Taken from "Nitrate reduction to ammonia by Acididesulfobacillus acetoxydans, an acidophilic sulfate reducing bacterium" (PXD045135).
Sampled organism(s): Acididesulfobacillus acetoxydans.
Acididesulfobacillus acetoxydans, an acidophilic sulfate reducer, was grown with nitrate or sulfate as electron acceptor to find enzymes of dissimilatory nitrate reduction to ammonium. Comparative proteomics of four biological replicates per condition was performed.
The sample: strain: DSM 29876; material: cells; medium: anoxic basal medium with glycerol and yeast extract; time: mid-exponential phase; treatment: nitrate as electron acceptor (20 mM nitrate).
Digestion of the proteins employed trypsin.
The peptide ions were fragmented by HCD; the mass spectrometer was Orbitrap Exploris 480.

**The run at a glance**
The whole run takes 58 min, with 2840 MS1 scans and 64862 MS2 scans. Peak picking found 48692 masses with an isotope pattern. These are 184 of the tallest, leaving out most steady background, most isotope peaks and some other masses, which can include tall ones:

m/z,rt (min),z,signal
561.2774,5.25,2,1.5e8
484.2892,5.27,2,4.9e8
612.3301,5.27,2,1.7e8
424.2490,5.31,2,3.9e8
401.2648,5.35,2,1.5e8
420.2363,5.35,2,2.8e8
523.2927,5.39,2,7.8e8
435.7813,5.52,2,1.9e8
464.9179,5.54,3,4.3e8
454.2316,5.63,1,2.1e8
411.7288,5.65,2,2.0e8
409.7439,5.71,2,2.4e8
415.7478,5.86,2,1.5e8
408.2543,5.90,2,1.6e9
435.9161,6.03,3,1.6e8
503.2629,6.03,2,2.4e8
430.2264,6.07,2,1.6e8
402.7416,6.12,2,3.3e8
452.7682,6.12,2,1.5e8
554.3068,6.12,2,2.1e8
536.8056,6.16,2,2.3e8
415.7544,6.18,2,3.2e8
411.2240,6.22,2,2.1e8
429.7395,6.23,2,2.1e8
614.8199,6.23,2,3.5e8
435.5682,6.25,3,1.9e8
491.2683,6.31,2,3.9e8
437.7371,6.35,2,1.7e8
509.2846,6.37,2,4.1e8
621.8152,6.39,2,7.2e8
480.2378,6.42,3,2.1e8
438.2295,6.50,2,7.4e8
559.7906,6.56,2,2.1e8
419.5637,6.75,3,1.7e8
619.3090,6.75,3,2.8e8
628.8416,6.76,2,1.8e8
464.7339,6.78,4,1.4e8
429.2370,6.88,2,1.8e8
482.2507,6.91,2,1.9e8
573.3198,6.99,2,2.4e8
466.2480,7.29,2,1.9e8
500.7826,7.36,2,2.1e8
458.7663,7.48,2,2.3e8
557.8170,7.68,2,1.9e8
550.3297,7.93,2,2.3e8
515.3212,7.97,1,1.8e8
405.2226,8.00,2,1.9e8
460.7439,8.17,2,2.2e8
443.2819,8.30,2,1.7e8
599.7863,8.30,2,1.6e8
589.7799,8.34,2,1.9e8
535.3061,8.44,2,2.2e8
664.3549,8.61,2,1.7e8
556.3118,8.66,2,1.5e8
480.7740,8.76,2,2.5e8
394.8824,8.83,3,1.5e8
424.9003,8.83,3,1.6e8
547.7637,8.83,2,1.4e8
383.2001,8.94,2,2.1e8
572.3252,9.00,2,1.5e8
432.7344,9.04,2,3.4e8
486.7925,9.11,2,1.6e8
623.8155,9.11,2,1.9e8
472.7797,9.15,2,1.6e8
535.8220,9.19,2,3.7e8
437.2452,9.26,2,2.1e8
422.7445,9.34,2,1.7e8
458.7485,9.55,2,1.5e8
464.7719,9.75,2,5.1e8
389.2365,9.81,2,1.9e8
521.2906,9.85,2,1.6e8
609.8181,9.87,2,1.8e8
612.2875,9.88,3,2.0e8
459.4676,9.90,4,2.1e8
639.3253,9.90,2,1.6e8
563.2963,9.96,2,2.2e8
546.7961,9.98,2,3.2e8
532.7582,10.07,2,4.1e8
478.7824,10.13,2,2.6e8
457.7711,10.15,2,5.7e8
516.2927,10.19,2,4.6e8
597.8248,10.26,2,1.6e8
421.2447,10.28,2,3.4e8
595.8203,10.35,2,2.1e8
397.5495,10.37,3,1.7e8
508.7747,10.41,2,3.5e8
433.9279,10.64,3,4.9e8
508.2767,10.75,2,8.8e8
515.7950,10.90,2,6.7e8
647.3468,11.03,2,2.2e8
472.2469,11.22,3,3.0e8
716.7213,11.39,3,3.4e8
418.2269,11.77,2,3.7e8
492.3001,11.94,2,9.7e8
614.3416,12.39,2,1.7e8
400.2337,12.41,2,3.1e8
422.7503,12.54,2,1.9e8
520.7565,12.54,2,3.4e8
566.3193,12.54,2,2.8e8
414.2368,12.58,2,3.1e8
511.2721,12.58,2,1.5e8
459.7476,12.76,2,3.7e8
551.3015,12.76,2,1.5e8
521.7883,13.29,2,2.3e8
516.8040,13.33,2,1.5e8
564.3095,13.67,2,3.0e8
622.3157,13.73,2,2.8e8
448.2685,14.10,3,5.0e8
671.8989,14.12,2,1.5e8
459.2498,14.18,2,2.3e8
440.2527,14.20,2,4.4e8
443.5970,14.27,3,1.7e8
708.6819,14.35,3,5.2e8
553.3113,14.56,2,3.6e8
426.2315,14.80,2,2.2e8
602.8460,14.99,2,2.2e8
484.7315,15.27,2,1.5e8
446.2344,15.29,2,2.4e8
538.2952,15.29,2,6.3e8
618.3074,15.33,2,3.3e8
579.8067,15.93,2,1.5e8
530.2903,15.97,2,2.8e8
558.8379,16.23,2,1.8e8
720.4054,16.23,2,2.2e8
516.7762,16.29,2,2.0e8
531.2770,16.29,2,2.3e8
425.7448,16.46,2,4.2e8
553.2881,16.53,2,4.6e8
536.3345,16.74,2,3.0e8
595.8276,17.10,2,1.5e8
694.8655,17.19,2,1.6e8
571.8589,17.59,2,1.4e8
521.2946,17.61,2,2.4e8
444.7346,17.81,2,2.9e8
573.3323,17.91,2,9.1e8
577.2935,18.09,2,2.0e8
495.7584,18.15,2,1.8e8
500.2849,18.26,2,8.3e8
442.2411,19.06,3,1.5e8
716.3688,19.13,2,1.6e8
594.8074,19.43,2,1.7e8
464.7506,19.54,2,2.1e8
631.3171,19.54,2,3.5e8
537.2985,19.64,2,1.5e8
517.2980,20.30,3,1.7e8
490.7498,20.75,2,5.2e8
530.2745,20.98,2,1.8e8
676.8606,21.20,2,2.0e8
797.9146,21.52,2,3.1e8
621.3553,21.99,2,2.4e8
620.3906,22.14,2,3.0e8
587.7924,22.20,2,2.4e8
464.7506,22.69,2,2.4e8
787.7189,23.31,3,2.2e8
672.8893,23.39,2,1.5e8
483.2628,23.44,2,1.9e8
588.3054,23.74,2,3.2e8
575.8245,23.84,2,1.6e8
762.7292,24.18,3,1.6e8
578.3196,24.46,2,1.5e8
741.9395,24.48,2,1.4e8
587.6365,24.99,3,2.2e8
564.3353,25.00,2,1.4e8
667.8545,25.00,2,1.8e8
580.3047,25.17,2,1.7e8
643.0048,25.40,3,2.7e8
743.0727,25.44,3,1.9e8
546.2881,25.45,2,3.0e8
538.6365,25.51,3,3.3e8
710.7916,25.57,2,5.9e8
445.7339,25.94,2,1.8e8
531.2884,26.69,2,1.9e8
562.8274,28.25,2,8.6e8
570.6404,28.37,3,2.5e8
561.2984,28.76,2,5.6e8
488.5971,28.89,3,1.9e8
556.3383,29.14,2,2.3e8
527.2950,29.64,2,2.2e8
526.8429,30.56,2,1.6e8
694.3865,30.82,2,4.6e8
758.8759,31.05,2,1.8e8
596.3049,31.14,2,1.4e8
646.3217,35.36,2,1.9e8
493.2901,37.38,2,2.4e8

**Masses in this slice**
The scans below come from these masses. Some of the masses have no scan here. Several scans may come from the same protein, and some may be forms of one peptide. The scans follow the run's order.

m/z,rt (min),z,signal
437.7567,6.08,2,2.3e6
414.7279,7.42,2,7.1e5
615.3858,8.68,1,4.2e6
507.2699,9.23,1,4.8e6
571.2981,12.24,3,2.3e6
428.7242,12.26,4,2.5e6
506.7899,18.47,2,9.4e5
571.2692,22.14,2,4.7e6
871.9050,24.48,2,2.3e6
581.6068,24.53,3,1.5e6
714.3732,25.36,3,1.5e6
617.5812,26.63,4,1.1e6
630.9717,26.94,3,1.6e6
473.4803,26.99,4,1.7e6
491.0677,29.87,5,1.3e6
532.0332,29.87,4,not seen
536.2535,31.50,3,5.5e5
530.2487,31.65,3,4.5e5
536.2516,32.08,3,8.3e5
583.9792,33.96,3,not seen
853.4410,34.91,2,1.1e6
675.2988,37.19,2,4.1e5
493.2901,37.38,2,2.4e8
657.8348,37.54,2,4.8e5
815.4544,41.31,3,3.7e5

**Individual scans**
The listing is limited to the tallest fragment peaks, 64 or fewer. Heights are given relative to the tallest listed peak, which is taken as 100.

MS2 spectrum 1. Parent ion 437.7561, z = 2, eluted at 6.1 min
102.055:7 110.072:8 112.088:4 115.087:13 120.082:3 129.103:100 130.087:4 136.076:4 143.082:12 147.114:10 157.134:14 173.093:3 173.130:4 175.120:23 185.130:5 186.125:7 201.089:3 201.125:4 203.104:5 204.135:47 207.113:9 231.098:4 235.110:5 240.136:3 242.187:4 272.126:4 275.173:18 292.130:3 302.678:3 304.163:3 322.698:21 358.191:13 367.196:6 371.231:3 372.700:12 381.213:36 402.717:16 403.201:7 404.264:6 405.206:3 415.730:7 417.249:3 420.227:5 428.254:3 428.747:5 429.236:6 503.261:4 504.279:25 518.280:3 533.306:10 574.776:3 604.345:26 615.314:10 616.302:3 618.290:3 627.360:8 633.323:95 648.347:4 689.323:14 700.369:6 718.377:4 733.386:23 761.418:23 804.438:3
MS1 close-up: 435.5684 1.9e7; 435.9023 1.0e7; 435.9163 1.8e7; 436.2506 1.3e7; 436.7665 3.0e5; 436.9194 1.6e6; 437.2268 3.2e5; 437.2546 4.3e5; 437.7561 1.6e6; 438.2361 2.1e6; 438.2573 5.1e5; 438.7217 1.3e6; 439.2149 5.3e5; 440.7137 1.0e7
Best candidate: IKESIER
Match confidence: 99%
Also possible: -
Protein: FCD domain protein (DEACI_0475, A0A8S0XD87)
Peak assignments: y1 175.120; y2 304.163; y3 417.249; y4 504.279; y5 633.323; y6 761.418; y6++ 381.213; b2 242.187; b3 371.231; y5-H2O 615.314; y5-NH3 616.302; y6-NH3++ 372.700; p-H2O++ 428.747; imm E 102.055; imm R-NH3 112.088

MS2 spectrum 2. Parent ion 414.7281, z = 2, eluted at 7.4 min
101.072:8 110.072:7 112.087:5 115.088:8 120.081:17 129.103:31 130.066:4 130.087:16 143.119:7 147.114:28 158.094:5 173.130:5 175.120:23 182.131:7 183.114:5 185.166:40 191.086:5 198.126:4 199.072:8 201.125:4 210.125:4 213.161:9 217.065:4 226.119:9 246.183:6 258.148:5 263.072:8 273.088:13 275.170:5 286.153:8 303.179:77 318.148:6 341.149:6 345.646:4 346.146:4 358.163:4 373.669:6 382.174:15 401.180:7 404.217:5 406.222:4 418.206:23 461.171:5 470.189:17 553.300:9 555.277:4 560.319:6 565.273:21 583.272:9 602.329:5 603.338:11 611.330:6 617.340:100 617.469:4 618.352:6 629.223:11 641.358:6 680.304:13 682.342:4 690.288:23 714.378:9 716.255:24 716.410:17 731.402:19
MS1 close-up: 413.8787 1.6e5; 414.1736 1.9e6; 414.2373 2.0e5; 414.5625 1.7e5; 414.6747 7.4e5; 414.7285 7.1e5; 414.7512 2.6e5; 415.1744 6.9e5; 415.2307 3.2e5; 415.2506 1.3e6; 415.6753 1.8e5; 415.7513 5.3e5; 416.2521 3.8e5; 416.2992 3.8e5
Best candidate: PQDEIVK
Match confidence: 98%
Also possible: -
Protein: Sulfite reductase (NADPH) (DEACI_0668, A0A8S0W6P1)
Peak assignments: y1 147.114; y2 246.183; y5 603.338; y6 731.402; b2 226.119; b3 341.149; b4 470.189; b5 583.272; b6 682.342; y1-H2O 129.103; y1-NH3 130.087; y6-NH3 714.378; a2 198.126; a5 555.277; imm Q 101.072

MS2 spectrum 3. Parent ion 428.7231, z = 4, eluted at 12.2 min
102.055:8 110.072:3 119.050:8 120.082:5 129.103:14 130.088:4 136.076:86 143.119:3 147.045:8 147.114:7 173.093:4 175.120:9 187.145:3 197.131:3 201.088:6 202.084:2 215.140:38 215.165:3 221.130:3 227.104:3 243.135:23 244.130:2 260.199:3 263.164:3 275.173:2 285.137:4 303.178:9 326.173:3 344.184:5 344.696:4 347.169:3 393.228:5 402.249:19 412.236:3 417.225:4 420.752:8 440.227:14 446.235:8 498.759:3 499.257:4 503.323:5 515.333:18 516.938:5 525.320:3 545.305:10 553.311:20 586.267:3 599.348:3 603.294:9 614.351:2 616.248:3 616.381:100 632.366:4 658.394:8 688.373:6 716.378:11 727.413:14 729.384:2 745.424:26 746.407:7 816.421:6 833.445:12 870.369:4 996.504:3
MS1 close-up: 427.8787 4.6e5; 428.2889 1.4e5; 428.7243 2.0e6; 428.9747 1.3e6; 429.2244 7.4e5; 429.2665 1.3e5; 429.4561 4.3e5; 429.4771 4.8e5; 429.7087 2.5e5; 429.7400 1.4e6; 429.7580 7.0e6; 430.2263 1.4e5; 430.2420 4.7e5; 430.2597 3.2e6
Best candidate: YGRPEIYSNEDKIK
Match confidence: 99%
Also possible: -
Protein: Endonuclease, Uma2 (Restriction endonuclease fold) (DEACI_1089, A0A8S0XAX1)
Peak assignments: y1 147.114; y2 260.199; y4 503.323; y5 632.366; y6 746.407; y7 833.445; y7++ 417.225; y8 996.504; y8++ 498.759; y13+++ 516.938; b5 603.294; b6 716.378; b7++ 440.227; y1-H2O 129.103; y1-NH3 130.088; y5-H2O 614.351; y6-NH3 729.384; y7-NH3 816.421; b5-NH3 586.267; imm E 102.055; imm Y 136.076; y8++ iso1 499.257

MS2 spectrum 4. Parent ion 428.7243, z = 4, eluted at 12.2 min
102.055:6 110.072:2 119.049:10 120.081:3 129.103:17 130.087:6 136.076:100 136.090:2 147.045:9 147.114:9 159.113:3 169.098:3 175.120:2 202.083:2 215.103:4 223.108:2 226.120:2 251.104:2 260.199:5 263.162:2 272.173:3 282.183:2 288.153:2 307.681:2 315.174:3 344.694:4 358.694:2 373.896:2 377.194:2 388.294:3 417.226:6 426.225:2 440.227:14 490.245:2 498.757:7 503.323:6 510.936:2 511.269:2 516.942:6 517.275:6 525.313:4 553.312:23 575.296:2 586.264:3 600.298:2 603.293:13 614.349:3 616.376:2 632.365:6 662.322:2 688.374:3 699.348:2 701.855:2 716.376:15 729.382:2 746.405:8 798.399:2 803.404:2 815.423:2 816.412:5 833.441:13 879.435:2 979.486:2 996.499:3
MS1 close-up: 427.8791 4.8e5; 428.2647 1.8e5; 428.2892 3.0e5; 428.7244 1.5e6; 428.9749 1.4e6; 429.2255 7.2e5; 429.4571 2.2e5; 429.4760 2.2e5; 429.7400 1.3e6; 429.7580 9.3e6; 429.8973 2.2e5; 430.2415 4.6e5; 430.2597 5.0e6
Same precursor as scan 3 and at about the same time. Shared peaks include scan 3's y4, y5, y6, y7, y7++, y8, y8++ and y13+++.
Best candidate: YGRPEIYSNEDKIK
Match confidence: 99%
Also possible: -
Protein: Endonuclease, Uma2 (Restriction endonuclease fold) (DEACI_1089, A0A8S0XAX1)
Peak assignments: y1 147.114; y2 260.199; y3 388.294; y4 503.323; y5 632.365; y6 746.405; y7 833.441; y7++ 417.226; y8 996.499; y8++ 498.757; y13+++ 516.942; b3 377.194; b5 603.293; b6 716.376; b6++ 358.694; b7 879.435; b7++ 440.227; y1-H2O 129.103; y1-NH3 130.087; y5-H2O 614.349; y5-H2O++ 307.681; y6-NH3 729.382; y7-H2O 815.423; y7-NH3 816.412; y8-NH3 979.486; y8-NH3++ 490.245; b5-NH3 586.264; b6-NH3 699.348; a5 575.296; int SN 202.083; int YS-CO 223.108; int YS 251.104; imm E 102.055; imm Y 136.076; y13+++ iso1 517.275

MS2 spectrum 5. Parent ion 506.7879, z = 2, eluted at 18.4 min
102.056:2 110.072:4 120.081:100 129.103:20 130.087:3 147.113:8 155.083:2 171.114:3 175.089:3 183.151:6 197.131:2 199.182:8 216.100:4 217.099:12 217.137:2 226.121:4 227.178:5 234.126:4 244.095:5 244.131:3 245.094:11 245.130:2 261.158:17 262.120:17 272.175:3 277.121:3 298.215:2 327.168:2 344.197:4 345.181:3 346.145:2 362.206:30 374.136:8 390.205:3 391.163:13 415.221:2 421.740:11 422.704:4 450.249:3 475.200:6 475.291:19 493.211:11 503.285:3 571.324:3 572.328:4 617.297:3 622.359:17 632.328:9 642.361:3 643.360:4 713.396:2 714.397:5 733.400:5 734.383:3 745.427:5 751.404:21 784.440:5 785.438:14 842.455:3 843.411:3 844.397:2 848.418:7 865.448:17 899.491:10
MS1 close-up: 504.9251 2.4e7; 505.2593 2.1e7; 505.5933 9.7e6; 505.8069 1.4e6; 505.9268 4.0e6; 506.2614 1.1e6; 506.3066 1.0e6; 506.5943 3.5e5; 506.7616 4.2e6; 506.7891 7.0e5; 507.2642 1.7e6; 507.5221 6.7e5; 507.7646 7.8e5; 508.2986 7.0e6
Best candidate: IGPIEIENK
Match confidence: 90%
Also possible: -
Protein: acetate--CoA ligase (DEACI_1405, A0A8S0XWJ5)
Peak assignments: y1 147.113; y2 261.158; y3 390.205; y4 503.285; y5 632.328; y7++ 421.740; y8 899.491; y8++ 450.249; b2 171.114; y1-H2O 129.103; y1-NH3 130.087; y2-NH3 244.131; imm E 102.056
Apparently also in the isolation window: LLAAAGIEPR, 2+, precursor 505.81. Ions: b2 227.178; y2 272.175; b3 298.215; y5 571.324; y6 642.361; y7 713.396; y8 784.440

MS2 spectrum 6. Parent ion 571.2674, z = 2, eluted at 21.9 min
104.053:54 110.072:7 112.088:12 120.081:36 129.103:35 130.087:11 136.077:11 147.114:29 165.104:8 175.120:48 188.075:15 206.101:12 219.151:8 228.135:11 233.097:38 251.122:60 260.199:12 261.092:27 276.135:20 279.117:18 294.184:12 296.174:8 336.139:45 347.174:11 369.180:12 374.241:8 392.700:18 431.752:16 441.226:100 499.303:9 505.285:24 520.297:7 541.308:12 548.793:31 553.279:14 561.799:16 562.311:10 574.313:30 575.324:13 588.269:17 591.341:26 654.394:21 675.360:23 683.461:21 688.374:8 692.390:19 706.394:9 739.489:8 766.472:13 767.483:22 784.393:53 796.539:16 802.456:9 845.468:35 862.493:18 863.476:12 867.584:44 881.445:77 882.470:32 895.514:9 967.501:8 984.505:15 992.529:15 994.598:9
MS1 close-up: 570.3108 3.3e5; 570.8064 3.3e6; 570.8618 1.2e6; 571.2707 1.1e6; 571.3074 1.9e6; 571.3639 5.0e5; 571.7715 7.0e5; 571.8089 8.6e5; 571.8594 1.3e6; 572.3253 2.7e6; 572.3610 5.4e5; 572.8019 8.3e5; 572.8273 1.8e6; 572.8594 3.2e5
Best candidate: MEPPYTEFK
Match confidence: 95%
Also possible: -
Protein: Sulfite reductase (NADPH) (DEACI_0668, A0A8S0W6P1)
Peak assignments: y1 147.114; y2 294.184; y6 784.393; y6++ 392.700; y7 881.445; y7++ 441.226; b2 261.092; y1-H2O 129.103; y1-NH3 130.087; a2 233.097; int PPYTE 588.269; imm M 104.053; imm F 120.081; imm Y 136.077
Apparently also in the isolation window: MFGLTPYRR, 2+, precursor 570.81. Ions: y1 175.120; b2 279.117; b3 336.139; y4 591.341; y5 692.390; y7 862.493

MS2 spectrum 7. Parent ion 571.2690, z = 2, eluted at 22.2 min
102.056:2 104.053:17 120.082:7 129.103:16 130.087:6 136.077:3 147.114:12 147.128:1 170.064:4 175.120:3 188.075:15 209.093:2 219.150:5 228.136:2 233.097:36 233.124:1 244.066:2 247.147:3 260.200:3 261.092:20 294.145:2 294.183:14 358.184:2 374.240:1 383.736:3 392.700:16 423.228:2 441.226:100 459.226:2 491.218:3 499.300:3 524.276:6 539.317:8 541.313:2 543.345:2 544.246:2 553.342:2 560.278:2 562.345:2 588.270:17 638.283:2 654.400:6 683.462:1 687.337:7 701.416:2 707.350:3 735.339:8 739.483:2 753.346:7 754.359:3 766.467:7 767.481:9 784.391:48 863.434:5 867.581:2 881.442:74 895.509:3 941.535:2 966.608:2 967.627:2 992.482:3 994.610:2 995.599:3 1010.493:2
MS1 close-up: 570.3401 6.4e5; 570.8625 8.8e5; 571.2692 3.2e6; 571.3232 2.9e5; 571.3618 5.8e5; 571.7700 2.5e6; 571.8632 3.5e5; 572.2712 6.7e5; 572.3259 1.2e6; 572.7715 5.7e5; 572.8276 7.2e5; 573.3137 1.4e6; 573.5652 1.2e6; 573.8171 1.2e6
The same precursor as scan 6 and at about the same time. Shared peaks include that scan's b2, y1, y2, y6, y6++, y7 and y7++.
Best candidate: MEPPYTEFK
Match confidence: 99%
Also possible: -
Protein: Sulfite reductase (NADPH) (DEACI_0668, A0A8S0W6P1)
Peak assignments: y1 147.114; y2 294.183; y3 423.228; y4 524.276; y5 687.337; y6 784.391; y6++ 392.700; y7 881.442; y7++ 441.226; y8 1010.493; b2 261.092; y1-H2O 129.103; y1-NH3 130.087; y7-H2O 863.434; y8-H2O 992.482; a2 233.097; int PPYT 459.226; int PYTE 491.218; int PPYTE 588.270; int PYTEF 638.283; int PPYTEF 735.339; imm E 102.056; imm M 104.053; imm F 120.082; imm Y 136.077

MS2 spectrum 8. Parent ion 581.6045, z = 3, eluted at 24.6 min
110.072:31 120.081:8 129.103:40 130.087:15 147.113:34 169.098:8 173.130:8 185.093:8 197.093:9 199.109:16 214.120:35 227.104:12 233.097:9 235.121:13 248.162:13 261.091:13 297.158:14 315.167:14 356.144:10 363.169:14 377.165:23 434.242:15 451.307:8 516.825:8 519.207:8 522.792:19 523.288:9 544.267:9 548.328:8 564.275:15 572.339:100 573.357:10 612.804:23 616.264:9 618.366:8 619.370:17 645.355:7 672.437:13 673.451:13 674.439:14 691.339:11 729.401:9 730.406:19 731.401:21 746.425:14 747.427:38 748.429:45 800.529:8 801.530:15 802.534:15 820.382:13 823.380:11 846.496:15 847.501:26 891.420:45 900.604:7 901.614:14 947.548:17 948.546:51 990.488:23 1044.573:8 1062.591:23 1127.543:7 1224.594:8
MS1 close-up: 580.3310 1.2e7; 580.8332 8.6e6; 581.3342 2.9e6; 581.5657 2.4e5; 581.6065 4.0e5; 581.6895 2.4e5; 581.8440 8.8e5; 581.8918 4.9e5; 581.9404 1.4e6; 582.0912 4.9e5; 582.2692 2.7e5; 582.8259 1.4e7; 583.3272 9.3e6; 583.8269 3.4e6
Best candidate: PEEYPHVAEFHTMR
Match confidence: 99%
Also possible: -
Protein: Sulfite reductase (NADPH) (DEACI_0668, A0A8S0W6P1)
Peak assignments: y4 544.267; y5 691.339; y6 820.382; y7 891.420; y8 990.488; y9 1127.543; y9++ 564.275; y10 1224.594; y10++ 612.804; y13++ 823.380; b2 227.104; b3 356.144; b4 519.207; b5 616.264; b6++ 377.165; a2 199.109; imm H 110.072; imm F 120.081

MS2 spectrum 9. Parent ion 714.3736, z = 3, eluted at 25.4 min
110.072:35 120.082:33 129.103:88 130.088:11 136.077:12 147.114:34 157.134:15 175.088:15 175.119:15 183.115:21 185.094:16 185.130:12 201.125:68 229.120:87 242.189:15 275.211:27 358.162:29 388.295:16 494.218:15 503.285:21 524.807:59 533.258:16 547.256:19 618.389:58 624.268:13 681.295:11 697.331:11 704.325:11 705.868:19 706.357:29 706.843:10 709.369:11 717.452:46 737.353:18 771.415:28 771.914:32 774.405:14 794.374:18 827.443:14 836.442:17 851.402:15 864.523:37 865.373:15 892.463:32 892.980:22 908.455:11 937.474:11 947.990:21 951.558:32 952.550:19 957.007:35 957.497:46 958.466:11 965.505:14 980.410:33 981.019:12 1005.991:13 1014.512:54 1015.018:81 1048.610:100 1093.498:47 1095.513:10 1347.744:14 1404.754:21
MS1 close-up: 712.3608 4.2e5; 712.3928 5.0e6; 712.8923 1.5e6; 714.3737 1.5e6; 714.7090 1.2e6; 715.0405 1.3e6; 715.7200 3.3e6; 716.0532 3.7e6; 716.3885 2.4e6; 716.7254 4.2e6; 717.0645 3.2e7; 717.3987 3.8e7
Best candidate: LDELEHGPW[+15.9949]PSFVTEIKK
Match confidence: 70%
Also possible: LDELEHGP[+15.9949]WPSFVTEIKK (prob. 5%)
The site of the modification is ambiguous.
Protein: Sulfite reductase (NADPH) (DEACI_0668, A0A8S0W6P1), if the peptide is right
Peak assignments (best match): y1 147.114; y2 275.211; y3 388.295; y5 618.389; y6 717.452; y7 864.523; y8 951.558; y9 1048.610; y9++ 524.807; y11 1347.744; y12 1404.754; y13++ 771.415; y16++ 957.007; y17++ 1014.512; b2 229.120; b3 358.162; b6 737.353; b7 794.374; b9 1093.498; b9++ 547.256; y1-H2O 129.103; y1-NH3 130.088; y16-H2O++ 947.990; y17-NH3++ 1005.991; a2 201.125; int PS 185.094; int IK 242.189; int HGPW[+15.9949] 494.218; imm H 110.072; imm F 120.082; y13++ iso1 771.914; y17++ iso1 1015.018

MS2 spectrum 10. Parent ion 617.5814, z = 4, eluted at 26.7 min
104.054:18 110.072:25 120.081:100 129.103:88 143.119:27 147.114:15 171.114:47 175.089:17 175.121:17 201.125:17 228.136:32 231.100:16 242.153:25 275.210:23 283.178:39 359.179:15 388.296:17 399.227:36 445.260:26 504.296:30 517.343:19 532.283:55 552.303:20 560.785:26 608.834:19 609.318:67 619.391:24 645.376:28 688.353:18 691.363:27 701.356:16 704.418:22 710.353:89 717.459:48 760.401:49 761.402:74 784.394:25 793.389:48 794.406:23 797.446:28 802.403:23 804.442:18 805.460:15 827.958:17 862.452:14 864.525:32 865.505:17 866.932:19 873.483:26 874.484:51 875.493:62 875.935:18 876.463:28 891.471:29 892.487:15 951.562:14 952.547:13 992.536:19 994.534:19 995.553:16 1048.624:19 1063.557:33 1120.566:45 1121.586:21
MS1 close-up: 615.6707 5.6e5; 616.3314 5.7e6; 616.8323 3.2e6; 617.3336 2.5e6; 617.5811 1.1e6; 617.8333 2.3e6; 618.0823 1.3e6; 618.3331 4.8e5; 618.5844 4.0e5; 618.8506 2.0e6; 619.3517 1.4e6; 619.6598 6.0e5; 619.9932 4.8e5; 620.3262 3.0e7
Best candidate: TPKLDELEHGPW[+15.9949]PSFVTEIKK
Match confidence: 85%
Also possible: -
Protein: Sulfite reductase (NADPH) (DEACI_0668, A0A8S0W6P1)
Peak assignments: y1 147.114; y2 275.210; y3 388.296; y4 517.343; y6 717.459; y7 864.525; y8 951.562; y9 1048.624; y15++ 892.487; b7 797.446; b7++ 399.227; b9 1063.557; b9++ 532.283; b10 1120.566; b10++ 560.785; b11++ 609.318; b12++ 710.353; b14++ 802.403; b15++ 875.935; y1-H2O 129.103; b12-H2O++ 701.356; b14-H2O++ 793.389; b15-H2O++ 866.932; a2 171.114; int VT 201.125; int TE 231.100; imm H 110.072; imm F 120.081

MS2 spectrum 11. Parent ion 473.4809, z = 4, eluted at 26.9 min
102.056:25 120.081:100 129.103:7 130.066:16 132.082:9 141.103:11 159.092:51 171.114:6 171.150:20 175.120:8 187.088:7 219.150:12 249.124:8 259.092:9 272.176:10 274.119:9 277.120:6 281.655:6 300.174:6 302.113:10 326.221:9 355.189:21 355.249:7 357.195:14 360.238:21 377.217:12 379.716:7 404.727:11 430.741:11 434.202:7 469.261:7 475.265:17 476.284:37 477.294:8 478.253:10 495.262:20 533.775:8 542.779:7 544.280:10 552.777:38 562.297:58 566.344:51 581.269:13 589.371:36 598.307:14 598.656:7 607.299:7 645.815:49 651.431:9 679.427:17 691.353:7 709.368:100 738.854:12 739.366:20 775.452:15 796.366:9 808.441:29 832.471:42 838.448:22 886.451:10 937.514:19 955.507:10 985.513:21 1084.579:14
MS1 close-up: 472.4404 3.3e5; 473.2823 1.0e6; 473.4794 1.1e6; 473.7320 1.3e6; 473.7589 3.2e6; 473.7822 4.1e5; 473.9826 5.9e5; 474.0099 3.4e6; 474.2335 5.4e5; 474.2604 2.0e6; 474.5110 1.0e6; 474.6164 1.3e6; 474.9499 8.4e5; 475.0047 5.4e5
Best candidate: IWDWWDENGKTRER
Match confidence: 99%
Also possible: -
Protein: Sulfite reductase (NADPH) (DEACI_0668, A0A8S0W6P1)
Peak assignments: y1 175.120; y7++ 430.741; y8++ 495.262; y9++ 552.777; y10++ 645.815; y11++ 738.854; y12++ 796.366; b2 300.174; y4-NH3 544.280; a2 272.176; imm E 102.056; imm W 159.092
Apparently also in the isolation window: VVRPNIEEFVFSDGRK, 4+, precursor 473.76. Ions: b3 355.249; y3 360.238; y4 475.265; y5 562.297; b5 566.344; b6 679.427; y6 709.368; y7 808.441; b8 937.514; y8 955.507; b9 1084.579

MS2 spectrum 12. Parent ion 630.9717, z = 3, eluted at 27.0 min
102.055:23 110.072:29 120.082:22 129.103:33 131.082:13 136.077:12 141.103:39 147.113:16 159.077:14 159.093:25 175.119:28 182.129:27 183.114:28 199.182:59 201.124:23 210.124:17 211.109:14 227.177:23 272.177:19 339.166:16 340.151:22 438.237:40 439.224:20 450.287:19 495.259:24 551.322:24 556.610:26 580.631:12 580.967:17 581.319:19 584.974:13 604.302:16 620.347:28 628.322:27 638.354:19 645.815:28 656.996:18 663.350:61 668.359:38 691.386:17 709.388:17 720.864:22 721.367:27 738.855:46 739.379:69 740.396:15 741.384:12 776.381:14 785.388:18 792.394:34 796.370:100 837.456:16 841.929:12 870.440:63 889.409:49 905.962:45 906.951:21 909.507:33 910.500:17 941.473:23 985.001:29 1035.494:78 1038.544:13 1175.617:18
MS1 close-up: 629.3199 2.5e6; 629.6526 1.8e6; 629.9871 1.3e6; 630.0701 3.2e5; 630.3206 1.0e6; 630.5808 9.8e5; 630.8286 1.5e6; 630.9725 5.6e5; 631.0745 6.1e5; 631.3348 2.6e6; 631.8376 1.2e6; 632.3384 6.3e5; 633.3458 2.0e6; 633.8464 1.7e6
Same neutral mass as scan 11, in a different charge state and at about the same time. The peaks in common include that scan's y1, y8++, y10++, y11++ and y12++.
Best candidate: IWDWWDENGKTRER
Match confidence: 90%
Also possible: -
Protein: Sulfite reductase (NADPH) (DEACI_0668, A0A8S0W6P1)
Peak assignments: y1 175.119; y8++ 495.259; y10++ 645.815; y11++ 738.855; y12++ 796.370; y13++ 889.409; a2 272.177; imm E 102.055; imm W 159.093
Apparently also in the isolation window: LLGWEPQYAGK, 2+, precursor 631.34. Ions: y1 147.113; b2 227.177; y4 438.237; y6 663.350; y7 792.394; y9 1035.494

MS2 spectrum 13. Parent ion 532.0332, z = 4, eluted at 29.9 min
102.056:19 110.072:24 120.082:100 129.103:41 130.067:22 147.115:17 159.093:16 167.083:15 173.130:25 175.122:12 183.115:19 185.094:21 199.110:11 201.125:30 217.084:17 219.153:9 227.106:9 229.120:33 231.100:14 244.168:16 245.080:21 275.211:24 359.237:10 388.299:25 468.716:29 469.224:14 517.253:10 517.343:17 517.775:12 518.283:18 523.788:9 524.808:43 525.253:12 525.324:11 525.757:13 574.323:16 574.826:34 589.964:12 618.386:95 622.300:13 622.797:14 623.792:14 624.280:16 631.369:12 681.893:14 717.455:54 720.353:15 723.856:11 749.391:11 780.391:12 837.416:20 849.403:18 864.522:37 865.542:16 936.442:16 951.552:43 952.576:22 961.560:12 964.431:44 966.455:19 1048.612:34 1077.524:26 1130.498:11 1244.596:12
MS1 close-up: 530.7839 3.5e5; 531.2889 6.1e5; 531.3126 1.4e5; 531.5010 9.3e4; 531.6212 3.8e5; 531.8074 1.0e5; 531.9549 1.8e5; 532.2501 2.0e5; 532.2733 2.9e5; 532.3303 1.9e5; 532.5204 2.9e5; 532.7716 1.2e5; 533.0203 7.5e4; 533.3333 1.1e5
Against scan 10, this peptide measures about 342.19 Da lighter. The peaks in common include that scan's y1, y2, y3, y4, y6, y7, y8 and y9.
Best candidate: LDELEHGPWPSFVTEIKK
Match confidence: 99%
Also possible: -
Protein: Sulfite reductase (NADPH) (DEACI_0668, A0A8S0W6P1)
Peak assignments: y1 147.115; y2 275.211; y3 388.299; y4 517.343; y5 618.386; y6 717.455; y6++ 359.237; y7 864.522; y8 951.552; y9 1048.612; y9++ 524.808; b2 229.120; b9 1077.524; y1-H2O 129.103; b11-H2O++ 622.300; a2 201.125; int PS-H2O 167.083; int PS 185.094; int DE-CO 217.084; int TE 231.100; int DE 245.080; imm E 102.056; imm H 110.072; imm F 120.082; imm W 159.093; b11-H2O++ iso1 622.797

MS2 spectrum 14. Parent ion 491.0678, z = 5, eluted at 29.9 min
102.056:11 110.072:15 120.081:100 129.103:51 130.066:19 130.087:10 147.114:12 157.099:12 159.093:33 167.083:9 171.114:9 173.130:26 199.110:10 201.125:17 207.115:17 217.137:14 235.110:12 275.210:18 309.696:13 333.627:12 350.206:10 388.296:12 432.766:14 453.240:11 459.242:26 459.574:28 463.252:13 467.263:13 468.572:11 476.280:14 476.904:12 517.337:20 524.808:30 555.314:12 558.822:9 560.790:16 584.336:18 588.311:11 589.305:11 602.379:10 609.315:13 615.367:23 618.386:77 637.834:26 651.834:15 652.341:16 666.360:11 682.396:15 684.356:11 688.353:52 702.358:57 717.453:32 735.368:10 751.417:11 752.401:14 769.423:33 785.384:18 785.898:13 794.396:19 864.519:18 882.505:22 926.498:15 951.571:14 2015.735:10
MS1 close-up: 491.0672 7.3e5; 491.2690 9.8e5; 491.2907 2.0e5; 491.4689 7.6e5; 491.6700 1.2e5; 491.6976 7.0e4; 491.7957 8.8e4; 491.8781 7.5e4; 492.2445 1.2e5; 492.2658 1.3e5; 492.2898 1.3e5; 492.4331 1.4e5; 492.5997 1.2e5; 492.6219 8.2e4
Relative to scan 10, the neutral mass is about 15.99 Da lighter. Recurring here: that scan's b10++, b11++, y1, y2, y3, y4, y6 and y7. Shifted by that mass, divided by the ion's charge: that scan's b12++ to 702.358, b14++ to 794.396.
Best candidate: TPKLDELEHGPWPSFVTEIKK
Match confidence: 99%
Also possible: -
Protein: Sulfite reductase (NADPH) (DEACI_0668, A0A8S0W6P1)
Peak assignments: y1 147.114; y2 275.210; y3 388.296; y4 517.337; y5 618.386; y5++ 309.696; y6 717.453; y7 864.519; y7++ 432.766; y8++ 476.280; y9++ 524.808; y9+++ 350.206; b2 199.110; b5 555.314; b6 684.356; b8 926.498; b10++ 560.790; b11++ 609.315; b12++ 702.358; b12+++ 468.572; b14++ 794.396; y1-H2O 129.103; y1-NH3 130.087; b14-H2O++ 785.384; a2 171.114; int VT-CO 173.130; int VT 201.125; int SF-CO 207.115; int SF 235.110; imm E 102.056; imm H 110.072; imm F 120.081; imm W 159.093

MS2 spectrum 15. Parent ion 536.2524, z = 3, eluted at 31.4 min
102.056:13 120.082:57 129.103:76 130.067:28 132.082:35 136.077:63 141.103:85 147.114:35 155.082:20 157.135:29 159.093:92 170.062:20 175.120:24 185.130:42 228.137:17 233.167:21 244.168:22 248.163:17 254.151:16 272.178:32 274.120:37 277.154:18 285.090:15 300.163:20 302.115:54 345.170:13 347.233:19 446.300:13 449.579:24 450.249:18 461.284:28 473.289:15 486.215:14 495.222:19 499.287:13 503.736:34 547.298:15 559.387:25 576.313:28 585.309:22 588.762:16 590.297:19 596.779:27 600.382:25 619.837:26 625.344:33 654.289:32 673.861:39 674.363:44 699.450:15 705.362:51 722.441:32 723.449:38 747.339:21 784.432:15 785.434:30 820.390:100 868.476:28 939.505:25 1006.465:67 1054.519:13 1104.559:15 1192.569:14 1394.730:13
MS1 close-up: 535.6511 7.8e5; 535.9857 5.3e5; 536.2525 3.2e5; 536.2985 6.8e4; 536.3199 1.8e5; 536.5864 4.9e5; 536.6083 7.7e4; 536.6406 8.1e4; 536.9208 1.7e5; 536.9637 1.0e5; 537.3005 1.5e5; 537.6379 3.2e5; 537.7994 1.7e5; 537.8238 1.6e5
Against scan 12, this peptide measures about 284.16 Da lighter. The peaks in common include that scan's y1. Shifted by that mass, divided by the ion's charge: that scan's y10++ to 503.736 (y8++ here), y11++ to 596.779 (y9++ here), y12++ to 654.289 (y10++ here), y13++ to 747.339 (y11++ here).
Best candidate: IWDWWDEN[+0.9840]GKTR
Match confidence: 98%
Also possible: -
Protein: Sulfite reductase (NADPH) (DEACI_0668, A0A8S0W6P1)
Peak assignments: y1 175.120; y4 461.284; y5 576.313; y6 705.362; y7 820.390; y8 1006.465; y8++ 503.736; y9 1192.569; y9++ 596.779; y10++ 654.289; y11++ 747.339; y8-NH3++ 495.222; a2 272.178; imm E 102.056; imm W 159.093

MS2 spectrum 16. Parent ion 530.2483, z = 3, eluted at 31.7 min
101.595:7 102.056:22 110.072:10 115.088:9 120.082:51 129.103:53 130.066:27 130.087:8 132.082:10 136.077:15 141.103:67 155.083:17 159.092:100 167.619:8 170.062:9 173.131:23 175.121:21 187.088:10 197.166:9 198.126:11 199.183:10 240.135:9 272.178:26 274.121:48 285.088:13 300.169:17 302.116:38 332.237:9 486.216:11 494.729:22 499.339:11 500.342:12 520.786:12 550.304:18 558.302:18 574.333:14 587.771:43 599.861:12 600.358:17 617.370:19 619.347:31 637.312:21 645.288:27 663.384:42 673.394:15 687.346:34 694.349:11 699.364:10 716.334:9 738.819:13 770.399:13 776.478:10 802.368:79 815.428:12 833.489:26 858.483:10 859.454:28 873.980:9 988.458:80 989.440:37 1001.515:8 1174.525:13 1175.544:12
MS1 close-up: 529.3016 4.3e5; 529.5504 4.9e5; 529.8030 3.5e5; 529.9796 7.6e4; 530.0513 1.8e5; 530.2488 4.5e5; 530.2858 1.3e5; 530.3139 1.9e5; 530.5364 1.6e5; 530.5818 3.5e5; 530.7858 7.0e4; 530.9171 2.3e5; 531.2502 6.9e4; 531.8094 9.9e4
Compared with scan 15, this peptide measures about 18.01 Da lighter. The peaks in common include scan 15's y1. Shifted by that mass, divided by the ion's charge: scan 15's y5 to 558.302, y6 to 687.346, y7 to 802.368, y8 to 988.458, y8++ to 494.729.
Best candidate: IWDWWDEN[-17.0265]GKTR
Match confidence: 70%
Also possible: -
Protein: Sulfite reductase (NADPH) (DEACI_0668, A0A8S0W6P1), if the peptide is right
Peak assignments: y1 175.121; y5 558.302; y6 687.346; y7 802.368; y8 988.458; y8++ 494.729; y9 1174.525; y9++ 587.771; y10++ 645.288; b2 300.169; y8-NH3++ 486.216; a2 272.178; imm E 102.056; imm W 159.092

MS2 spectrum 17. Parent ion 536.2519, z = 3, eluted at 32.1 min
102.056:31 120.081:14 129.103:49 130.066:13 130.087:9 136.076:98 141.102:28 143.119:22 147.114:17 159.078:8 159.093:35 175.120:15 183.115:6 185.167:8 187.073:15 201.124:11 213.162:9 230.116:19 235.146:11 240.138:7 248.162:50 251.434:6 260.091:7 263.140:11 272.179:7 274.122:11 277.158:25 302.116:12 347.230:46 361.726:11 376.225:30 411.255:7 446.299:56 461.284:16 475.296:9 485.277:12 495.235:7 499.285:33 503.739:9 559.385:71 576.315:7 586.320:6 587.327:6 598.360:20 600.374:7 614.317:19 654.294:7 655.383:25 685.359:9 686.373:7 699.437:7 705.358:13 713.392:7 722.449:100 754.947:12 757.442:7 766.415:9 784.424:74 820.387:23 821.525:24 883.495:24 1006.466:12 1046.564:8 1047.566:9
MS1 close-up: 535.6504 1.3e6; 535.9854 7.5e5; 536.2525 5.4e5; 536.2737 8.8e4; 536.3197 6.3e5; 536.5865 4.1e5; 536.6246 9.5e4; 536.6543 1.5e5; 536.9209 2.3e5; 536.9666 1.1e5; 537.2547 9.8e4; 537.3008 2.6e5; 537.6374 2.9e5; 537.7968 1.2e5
Same precursor as scan 15. Shared peaks include scan 15's y1, y4, y5, y6, y7, y8, y8++ and y10++.
Best candidate: IWDWWDEN[+0.9840]GKTR
Match confidence: 90%
Also possible: -
Protein: Sulfite reductase (NADPH) (DEACI_0668, A0A8S0W6P1)
Peak assignments: y1 175.120; y4 461.284; y5 576.315; y6 705.358; y7 820.387; y8 1006.466; y8++ 503.739; y10++ 654.294; a2 272.179; imm E 102.056; imm W 159.093

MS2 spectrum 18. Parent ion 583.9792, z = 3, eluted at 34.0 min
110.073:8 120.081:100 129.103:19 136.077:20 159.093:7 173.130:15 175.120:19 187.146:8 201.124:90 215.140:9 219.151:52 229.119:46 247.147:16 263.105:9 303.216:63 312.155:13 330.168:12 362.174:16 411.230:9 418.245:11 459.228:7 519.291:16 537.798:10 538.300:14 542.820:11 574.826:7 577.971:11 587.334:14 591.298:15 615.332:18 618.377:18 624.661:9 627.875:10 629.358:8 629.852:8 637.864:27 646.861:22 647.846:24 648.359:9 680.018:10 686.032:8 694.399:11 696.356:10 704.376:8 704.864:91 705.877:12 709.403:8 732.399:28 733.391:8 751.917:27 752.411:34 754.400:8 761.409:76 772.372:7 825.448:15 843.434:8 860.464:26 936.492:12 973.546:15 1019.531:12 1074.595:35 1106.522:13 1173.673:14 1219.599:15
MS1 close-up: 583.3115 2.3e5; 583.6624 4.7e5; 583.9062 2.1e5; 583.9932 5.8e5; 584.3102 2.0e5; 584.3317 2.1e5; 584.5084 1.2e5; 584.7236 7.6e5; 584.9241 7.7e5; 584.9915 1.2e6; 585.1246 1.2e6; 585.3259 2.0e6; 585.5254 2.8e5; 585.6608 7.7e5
Best candidate: DLLNLLERSYDDKR
Match confidence: 99%
Also possible: -
Protein: Sulfite reductase (NADPH) (DEACI_0668, A0A8S0W6P1)
Peak assignments: y1 175.120; y2 303.216; y3 418.245; y9++ 591.298; y10++ 647.846; y11++ 704.864; y12++ 761.409; b2 229.119; y11-NH3++ 696.356; y12-H2O++ 752.411; b9-NH3++ 519.291; a2 201.124; p-H2O+++ 577.971; imm Y 136.077
Apparently also in the isolation window: VFDLTVTLQNVTDRK, 3+, precursor 583.66. Ions: b2 247.147; b3 362.174; y6 732.399; y7 860.464; y8 973.546; y9 1074.595

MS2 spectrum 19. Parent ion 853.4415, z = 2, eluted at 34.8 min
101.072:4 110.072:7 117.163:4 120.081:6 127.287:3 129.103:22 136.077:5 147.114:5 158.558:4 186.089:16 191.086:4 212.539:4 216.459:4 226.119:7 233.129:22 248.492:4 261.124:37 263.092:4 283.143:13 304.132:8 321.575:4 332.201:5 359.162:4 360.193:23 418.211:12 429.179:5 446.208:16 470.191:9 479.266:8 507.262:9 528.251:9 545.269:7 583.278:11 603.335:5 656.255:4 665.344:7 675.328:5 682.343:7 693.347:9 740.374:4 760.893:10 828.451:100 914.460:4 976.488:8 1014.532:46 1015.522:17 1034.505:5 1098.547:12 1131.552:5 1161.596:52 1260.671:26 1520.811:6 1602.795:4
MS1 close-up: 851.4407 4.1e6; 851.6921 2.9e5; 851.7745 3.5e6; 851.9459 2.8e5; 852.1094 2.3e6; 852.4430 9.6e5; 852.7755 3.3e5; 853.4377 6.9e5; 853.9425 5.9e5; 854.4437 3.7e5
Best candidate: ANPYVFWPQDEIVK
Match confidence: 98%
Also possible: -
Protein: Sulfite reductase (NADPH) (DEACI_0668, A0A8S0W6P1)
Peak assignments: y1 147.114; y5 603.335; y7 828.451; y8 1014.532; y9 1161.596; y10 1260.671; y12 1520.811; y12++ 760.893; b2 186.089; b3 283.143; b4 446.208; b5 545.269; y1-H2O 129.103; b4-NH3 429.179; b5-NH3 528.251; b6-NH3 675.328; a4 418.211; int PQ 226.119; int PY-CO 233.129; int PY 261.124; int PYV 360.193; int PQDE 470.191; int PYVF 507.262; int PQDEI 583.278; int PQDEIV 682.343; int PYVFW 693.347; imm Q 101.072; imm F 120.081; imm Y 136.077

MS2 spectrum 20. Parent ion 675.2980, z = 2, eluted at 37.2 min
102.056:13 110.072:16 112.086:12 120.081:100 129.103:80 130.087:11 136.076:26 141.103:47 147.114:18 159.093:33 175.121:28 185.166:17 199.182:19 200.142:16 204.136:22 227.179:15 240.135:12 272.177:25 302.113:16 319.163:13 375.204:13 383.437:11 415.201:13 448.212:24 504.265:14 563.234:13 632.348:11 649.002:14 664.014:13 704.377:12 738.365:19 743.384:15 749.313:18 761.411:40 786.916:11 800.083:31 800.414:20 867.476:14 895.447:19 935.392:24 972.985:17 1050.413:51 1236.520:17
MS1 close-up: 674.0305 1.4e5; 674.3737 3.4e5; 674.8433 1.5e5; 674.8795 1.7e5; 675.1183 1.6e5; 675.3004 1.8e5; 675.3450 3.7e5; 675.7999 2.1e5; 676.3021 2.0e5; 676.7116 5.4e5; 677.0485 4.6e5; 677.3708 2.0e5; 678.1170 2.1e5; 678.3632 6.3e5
Against scan 17, this peptide measures about 257.15 Da lighter. Shifted by that mass: scan 17's y4 to 204.136 (y2 here), y5 to 319.163 (y3 here), y6 to 448.212 (y4 here), y7 to 563.234 (y5 here), y8 to 749.313 (y6 here).
Best candidate: IWDWWDEN[+0.9840]GK
Match confidence: 99%
Also possible: -
Protein: Sulfite reductase (NADPH) (DEACI_0668, A0A8S0W6P1)
Peak assignments: y1 147.114; y2 204.136; y3 319.163; y4 448.212; y5 563.234; y6 749.313; y7 935.392; y8 1050.413; y9 1236.520; b3 415.201; y1-H2O 129.103; y1-NH3 130.087; a2 272.177; imm E 102.056; imm W 159.093

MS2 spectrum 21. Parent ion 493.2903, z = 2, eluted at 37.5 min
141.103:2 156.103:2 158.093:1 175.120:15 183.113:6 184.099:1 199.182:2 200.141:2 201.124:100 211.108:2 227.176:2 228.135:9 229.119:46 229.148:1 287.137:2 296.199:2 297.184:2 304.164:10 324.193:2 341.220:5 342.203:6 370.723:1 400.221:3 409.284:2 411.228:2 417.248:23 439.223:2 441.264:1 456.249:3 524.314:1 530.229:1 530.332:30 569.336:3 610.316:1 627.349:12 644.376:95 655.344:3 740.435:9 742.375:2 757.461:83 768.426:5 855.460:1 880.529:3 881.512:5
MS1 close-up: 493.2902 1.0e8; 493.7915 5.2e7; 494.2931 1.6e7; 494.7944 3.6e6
Best candidate: DLLNLLER
Match confidence: 99%
Also possible: -
Protein: Sulfite reductase (NADPH) (DEACI_0668, A0A8S0W6P1)
Peak assignments: y1 175.120; y2 304.164; y3 417.248; y4 530.332; y5 644.376; y6 757.461; b2 229.119; b3 342.203; b4 456.249; b5 569.336; y1-NH3 158.093; y2-NH3 287.137; y3-NH3 400.221; y5-NH3 627.349; y6-NH3 740.435; y6-NH3++ 370.723; b2-H2O 211.108; b3-H2O 324.193; b4-NH3 439.223; a2 201.124; int LL-CO 199.182; int LN-CO 200.141; int LL 227.176; int LN 228.135; int LLN 341.220

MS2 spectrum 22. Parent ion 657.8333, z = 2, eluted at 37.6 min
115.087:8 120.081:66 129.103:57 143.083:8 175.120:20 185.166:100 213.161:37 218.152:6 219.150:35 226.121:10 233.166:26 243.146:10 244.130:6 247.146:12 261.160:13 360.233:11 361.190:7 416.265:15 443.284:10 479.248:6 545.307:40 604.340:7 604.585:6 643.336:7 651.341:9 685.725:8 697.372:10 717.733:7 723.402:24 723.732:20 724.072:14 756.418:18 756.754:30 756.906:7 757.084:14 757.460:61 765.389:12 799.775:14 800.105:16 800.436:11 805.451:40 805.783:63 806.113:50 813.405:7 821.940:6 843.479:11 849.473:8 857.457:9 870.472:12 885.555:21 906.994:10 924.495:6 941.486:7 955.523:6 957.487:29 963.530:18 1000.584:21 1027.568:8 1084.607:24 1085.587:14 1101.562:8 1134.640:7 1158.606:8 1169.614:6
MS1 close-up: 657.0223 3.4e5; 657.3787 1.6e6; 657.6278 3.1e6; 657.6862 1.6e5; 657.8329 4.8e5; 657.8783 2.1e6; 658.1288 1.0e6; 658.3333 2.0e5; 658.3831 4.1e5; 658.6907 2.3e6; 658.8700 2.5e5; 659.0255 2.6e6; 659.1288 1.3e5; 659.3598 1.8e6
Best candidate: no peptide assigned
Part of the spectrum fits: VIFVNKLDRENANLDKVLEQLR, 4+, precursor 657.38. Ions: y1 175.120; b2 213.161; y3 416.265; y4 545.307; y6 757.460; y7 885.555; y8 1000.584

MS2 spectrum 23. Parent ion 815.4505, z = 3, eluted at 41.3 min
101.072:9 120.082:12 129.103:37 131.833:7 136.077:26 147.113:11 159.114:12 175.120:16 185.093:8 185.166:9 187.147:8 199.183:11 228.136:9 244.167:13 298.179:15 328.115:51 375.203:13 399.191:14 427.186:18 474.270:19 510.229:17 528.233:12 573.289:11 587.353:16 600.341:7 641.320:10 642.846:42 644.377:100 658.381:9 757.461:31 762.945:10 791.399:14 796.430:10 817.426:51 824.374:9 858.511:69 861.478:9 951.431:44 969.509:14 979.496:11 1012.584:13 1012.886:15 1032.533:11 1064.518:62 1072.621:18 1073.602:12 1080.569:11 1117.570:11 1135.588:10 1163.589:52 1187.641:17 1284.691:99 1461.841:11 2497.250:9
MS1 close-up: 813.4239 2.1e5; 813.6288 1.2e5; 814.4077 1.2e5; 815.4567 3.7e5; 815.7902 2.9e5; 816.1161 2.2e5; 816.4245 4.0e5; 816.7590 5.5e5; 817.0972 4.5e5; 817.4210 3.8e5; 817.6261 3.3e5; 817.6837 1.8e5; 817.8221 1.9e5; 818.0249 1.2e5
Best candidate: no confident match

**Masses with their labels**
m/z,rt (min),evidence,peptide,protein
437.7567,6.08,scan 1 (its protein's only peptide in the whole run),IKESIER,FCD domain protein (A0A8S0XD87) (rests on one peptide)
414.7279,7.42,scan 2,PQDEIVK,Sulfite reductase (NADPH) (A0A8S0W6P1)
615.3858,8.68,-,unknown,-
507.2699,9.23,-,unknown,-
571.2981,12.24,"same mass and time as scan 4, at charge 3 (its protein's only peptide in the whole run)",YGRPEIYSNEDKIK,"Endonuclease, Uma2 (Restriction endonuclease fold) (A0A8S0XAX1) (rests on one peptide)"
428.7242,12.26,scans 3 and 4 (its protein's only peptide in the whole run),YGRPEIYSNEDKIK,"Endonuclease, Uma2 (Restriction endonuclease fold) (A0A8S0XAX1) (rests on one peptide)"
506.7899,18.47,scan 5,IGPIEIENK,acetate--CoA ligase (A0A8S0XWJ5)
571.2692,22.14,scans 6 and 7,MEPPYTEFK,Sulfite reductase (NADPH) (A0A8S0W6P1)
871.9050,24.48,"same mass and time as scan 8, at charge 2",PEEYPHVAEFHTMR,Sulfite reductase (NADPH) (A0A8S0W6P1)
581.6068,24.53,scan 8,PEEYPHVAEFHTMR,Sulfite reductase (NADPH) (A0A8S0W6P1)
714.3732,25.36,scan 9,LDELEHGPW[+15.9949]PSFVTEIKK (uncertain),"Sulfite reductase (NADPH) (A0A8S0W6P1), if the peptide is right"
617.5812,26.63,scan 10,TPKLDELEHGPW[+15.9949]PSFVTEIKK,Sulfite reductase (NADPH) (A0A8S0W6P1)
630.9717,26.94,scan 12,IWDWWDENGKTRER,Sulfite reductase (NADPH) (A0A8S0W6P1)
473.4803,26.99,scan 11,IWDWWDENGKTRER,Sulfite reductase (NADPH) (A0A8S0W6P1)
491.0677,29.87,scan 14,TPKLDELEHGPWPSFVTEIKK,Sulfite reductase (NADPH) (A0A8S0W6P1)
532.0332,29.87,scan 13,LDELEHGPWPSFVTEIKK,Sulfite reductase (NADPH) (A0A8S0W6P1)
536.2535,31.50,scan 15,IWDWWDEN[+0.9840]GKTR,Sulfite reductase (NADPH) (A0A8S0W6P1)
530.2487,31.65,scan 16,IWDWWDEN[-17.0265]GKTR (uncertain),"Sulfite reductase (NADPH) (A0A8S0W6P1), if the peptide is right"
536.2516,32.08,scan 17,IWDWWDEN[+0.9840]GKTR,Sulfite reductase (NADPH) (A0A8S0W6P1)
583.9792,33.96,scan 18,DLLNLLERSYDDKR,Sulfite reductase (NADPH) (A0A8S0W6P1)
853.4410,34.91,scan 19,ANPYVFWPQDEIVK,Sulfite reductase (NADPH) (A0A8S0W6P1)
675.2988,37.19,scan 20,IWDWWDEN[+0.9840]GK,Sulfite reductase (NADPH) (A0A8S0W6P1)
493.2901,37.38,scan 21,DLLNLLER,Sulfite reductase (NADPH) (A0A8S0W6P1)
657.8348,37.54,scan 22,unknown,-
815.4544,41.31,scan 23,unknown,-

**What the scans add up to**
- Scans 2, 6, 7, 8, 10, 11, 12, 13, 14, 15, 17, 18, 19, 20 and 21: 11 peptides of Sulfite reductase (NADPH) (DEACI_0668, A0A8S0W6P1). These scans cover residues 6-26, 36-49, 75-88, 324-332, 338-351 and 382-395 of its 395 residues. Scans 9 and 16 may belong here too.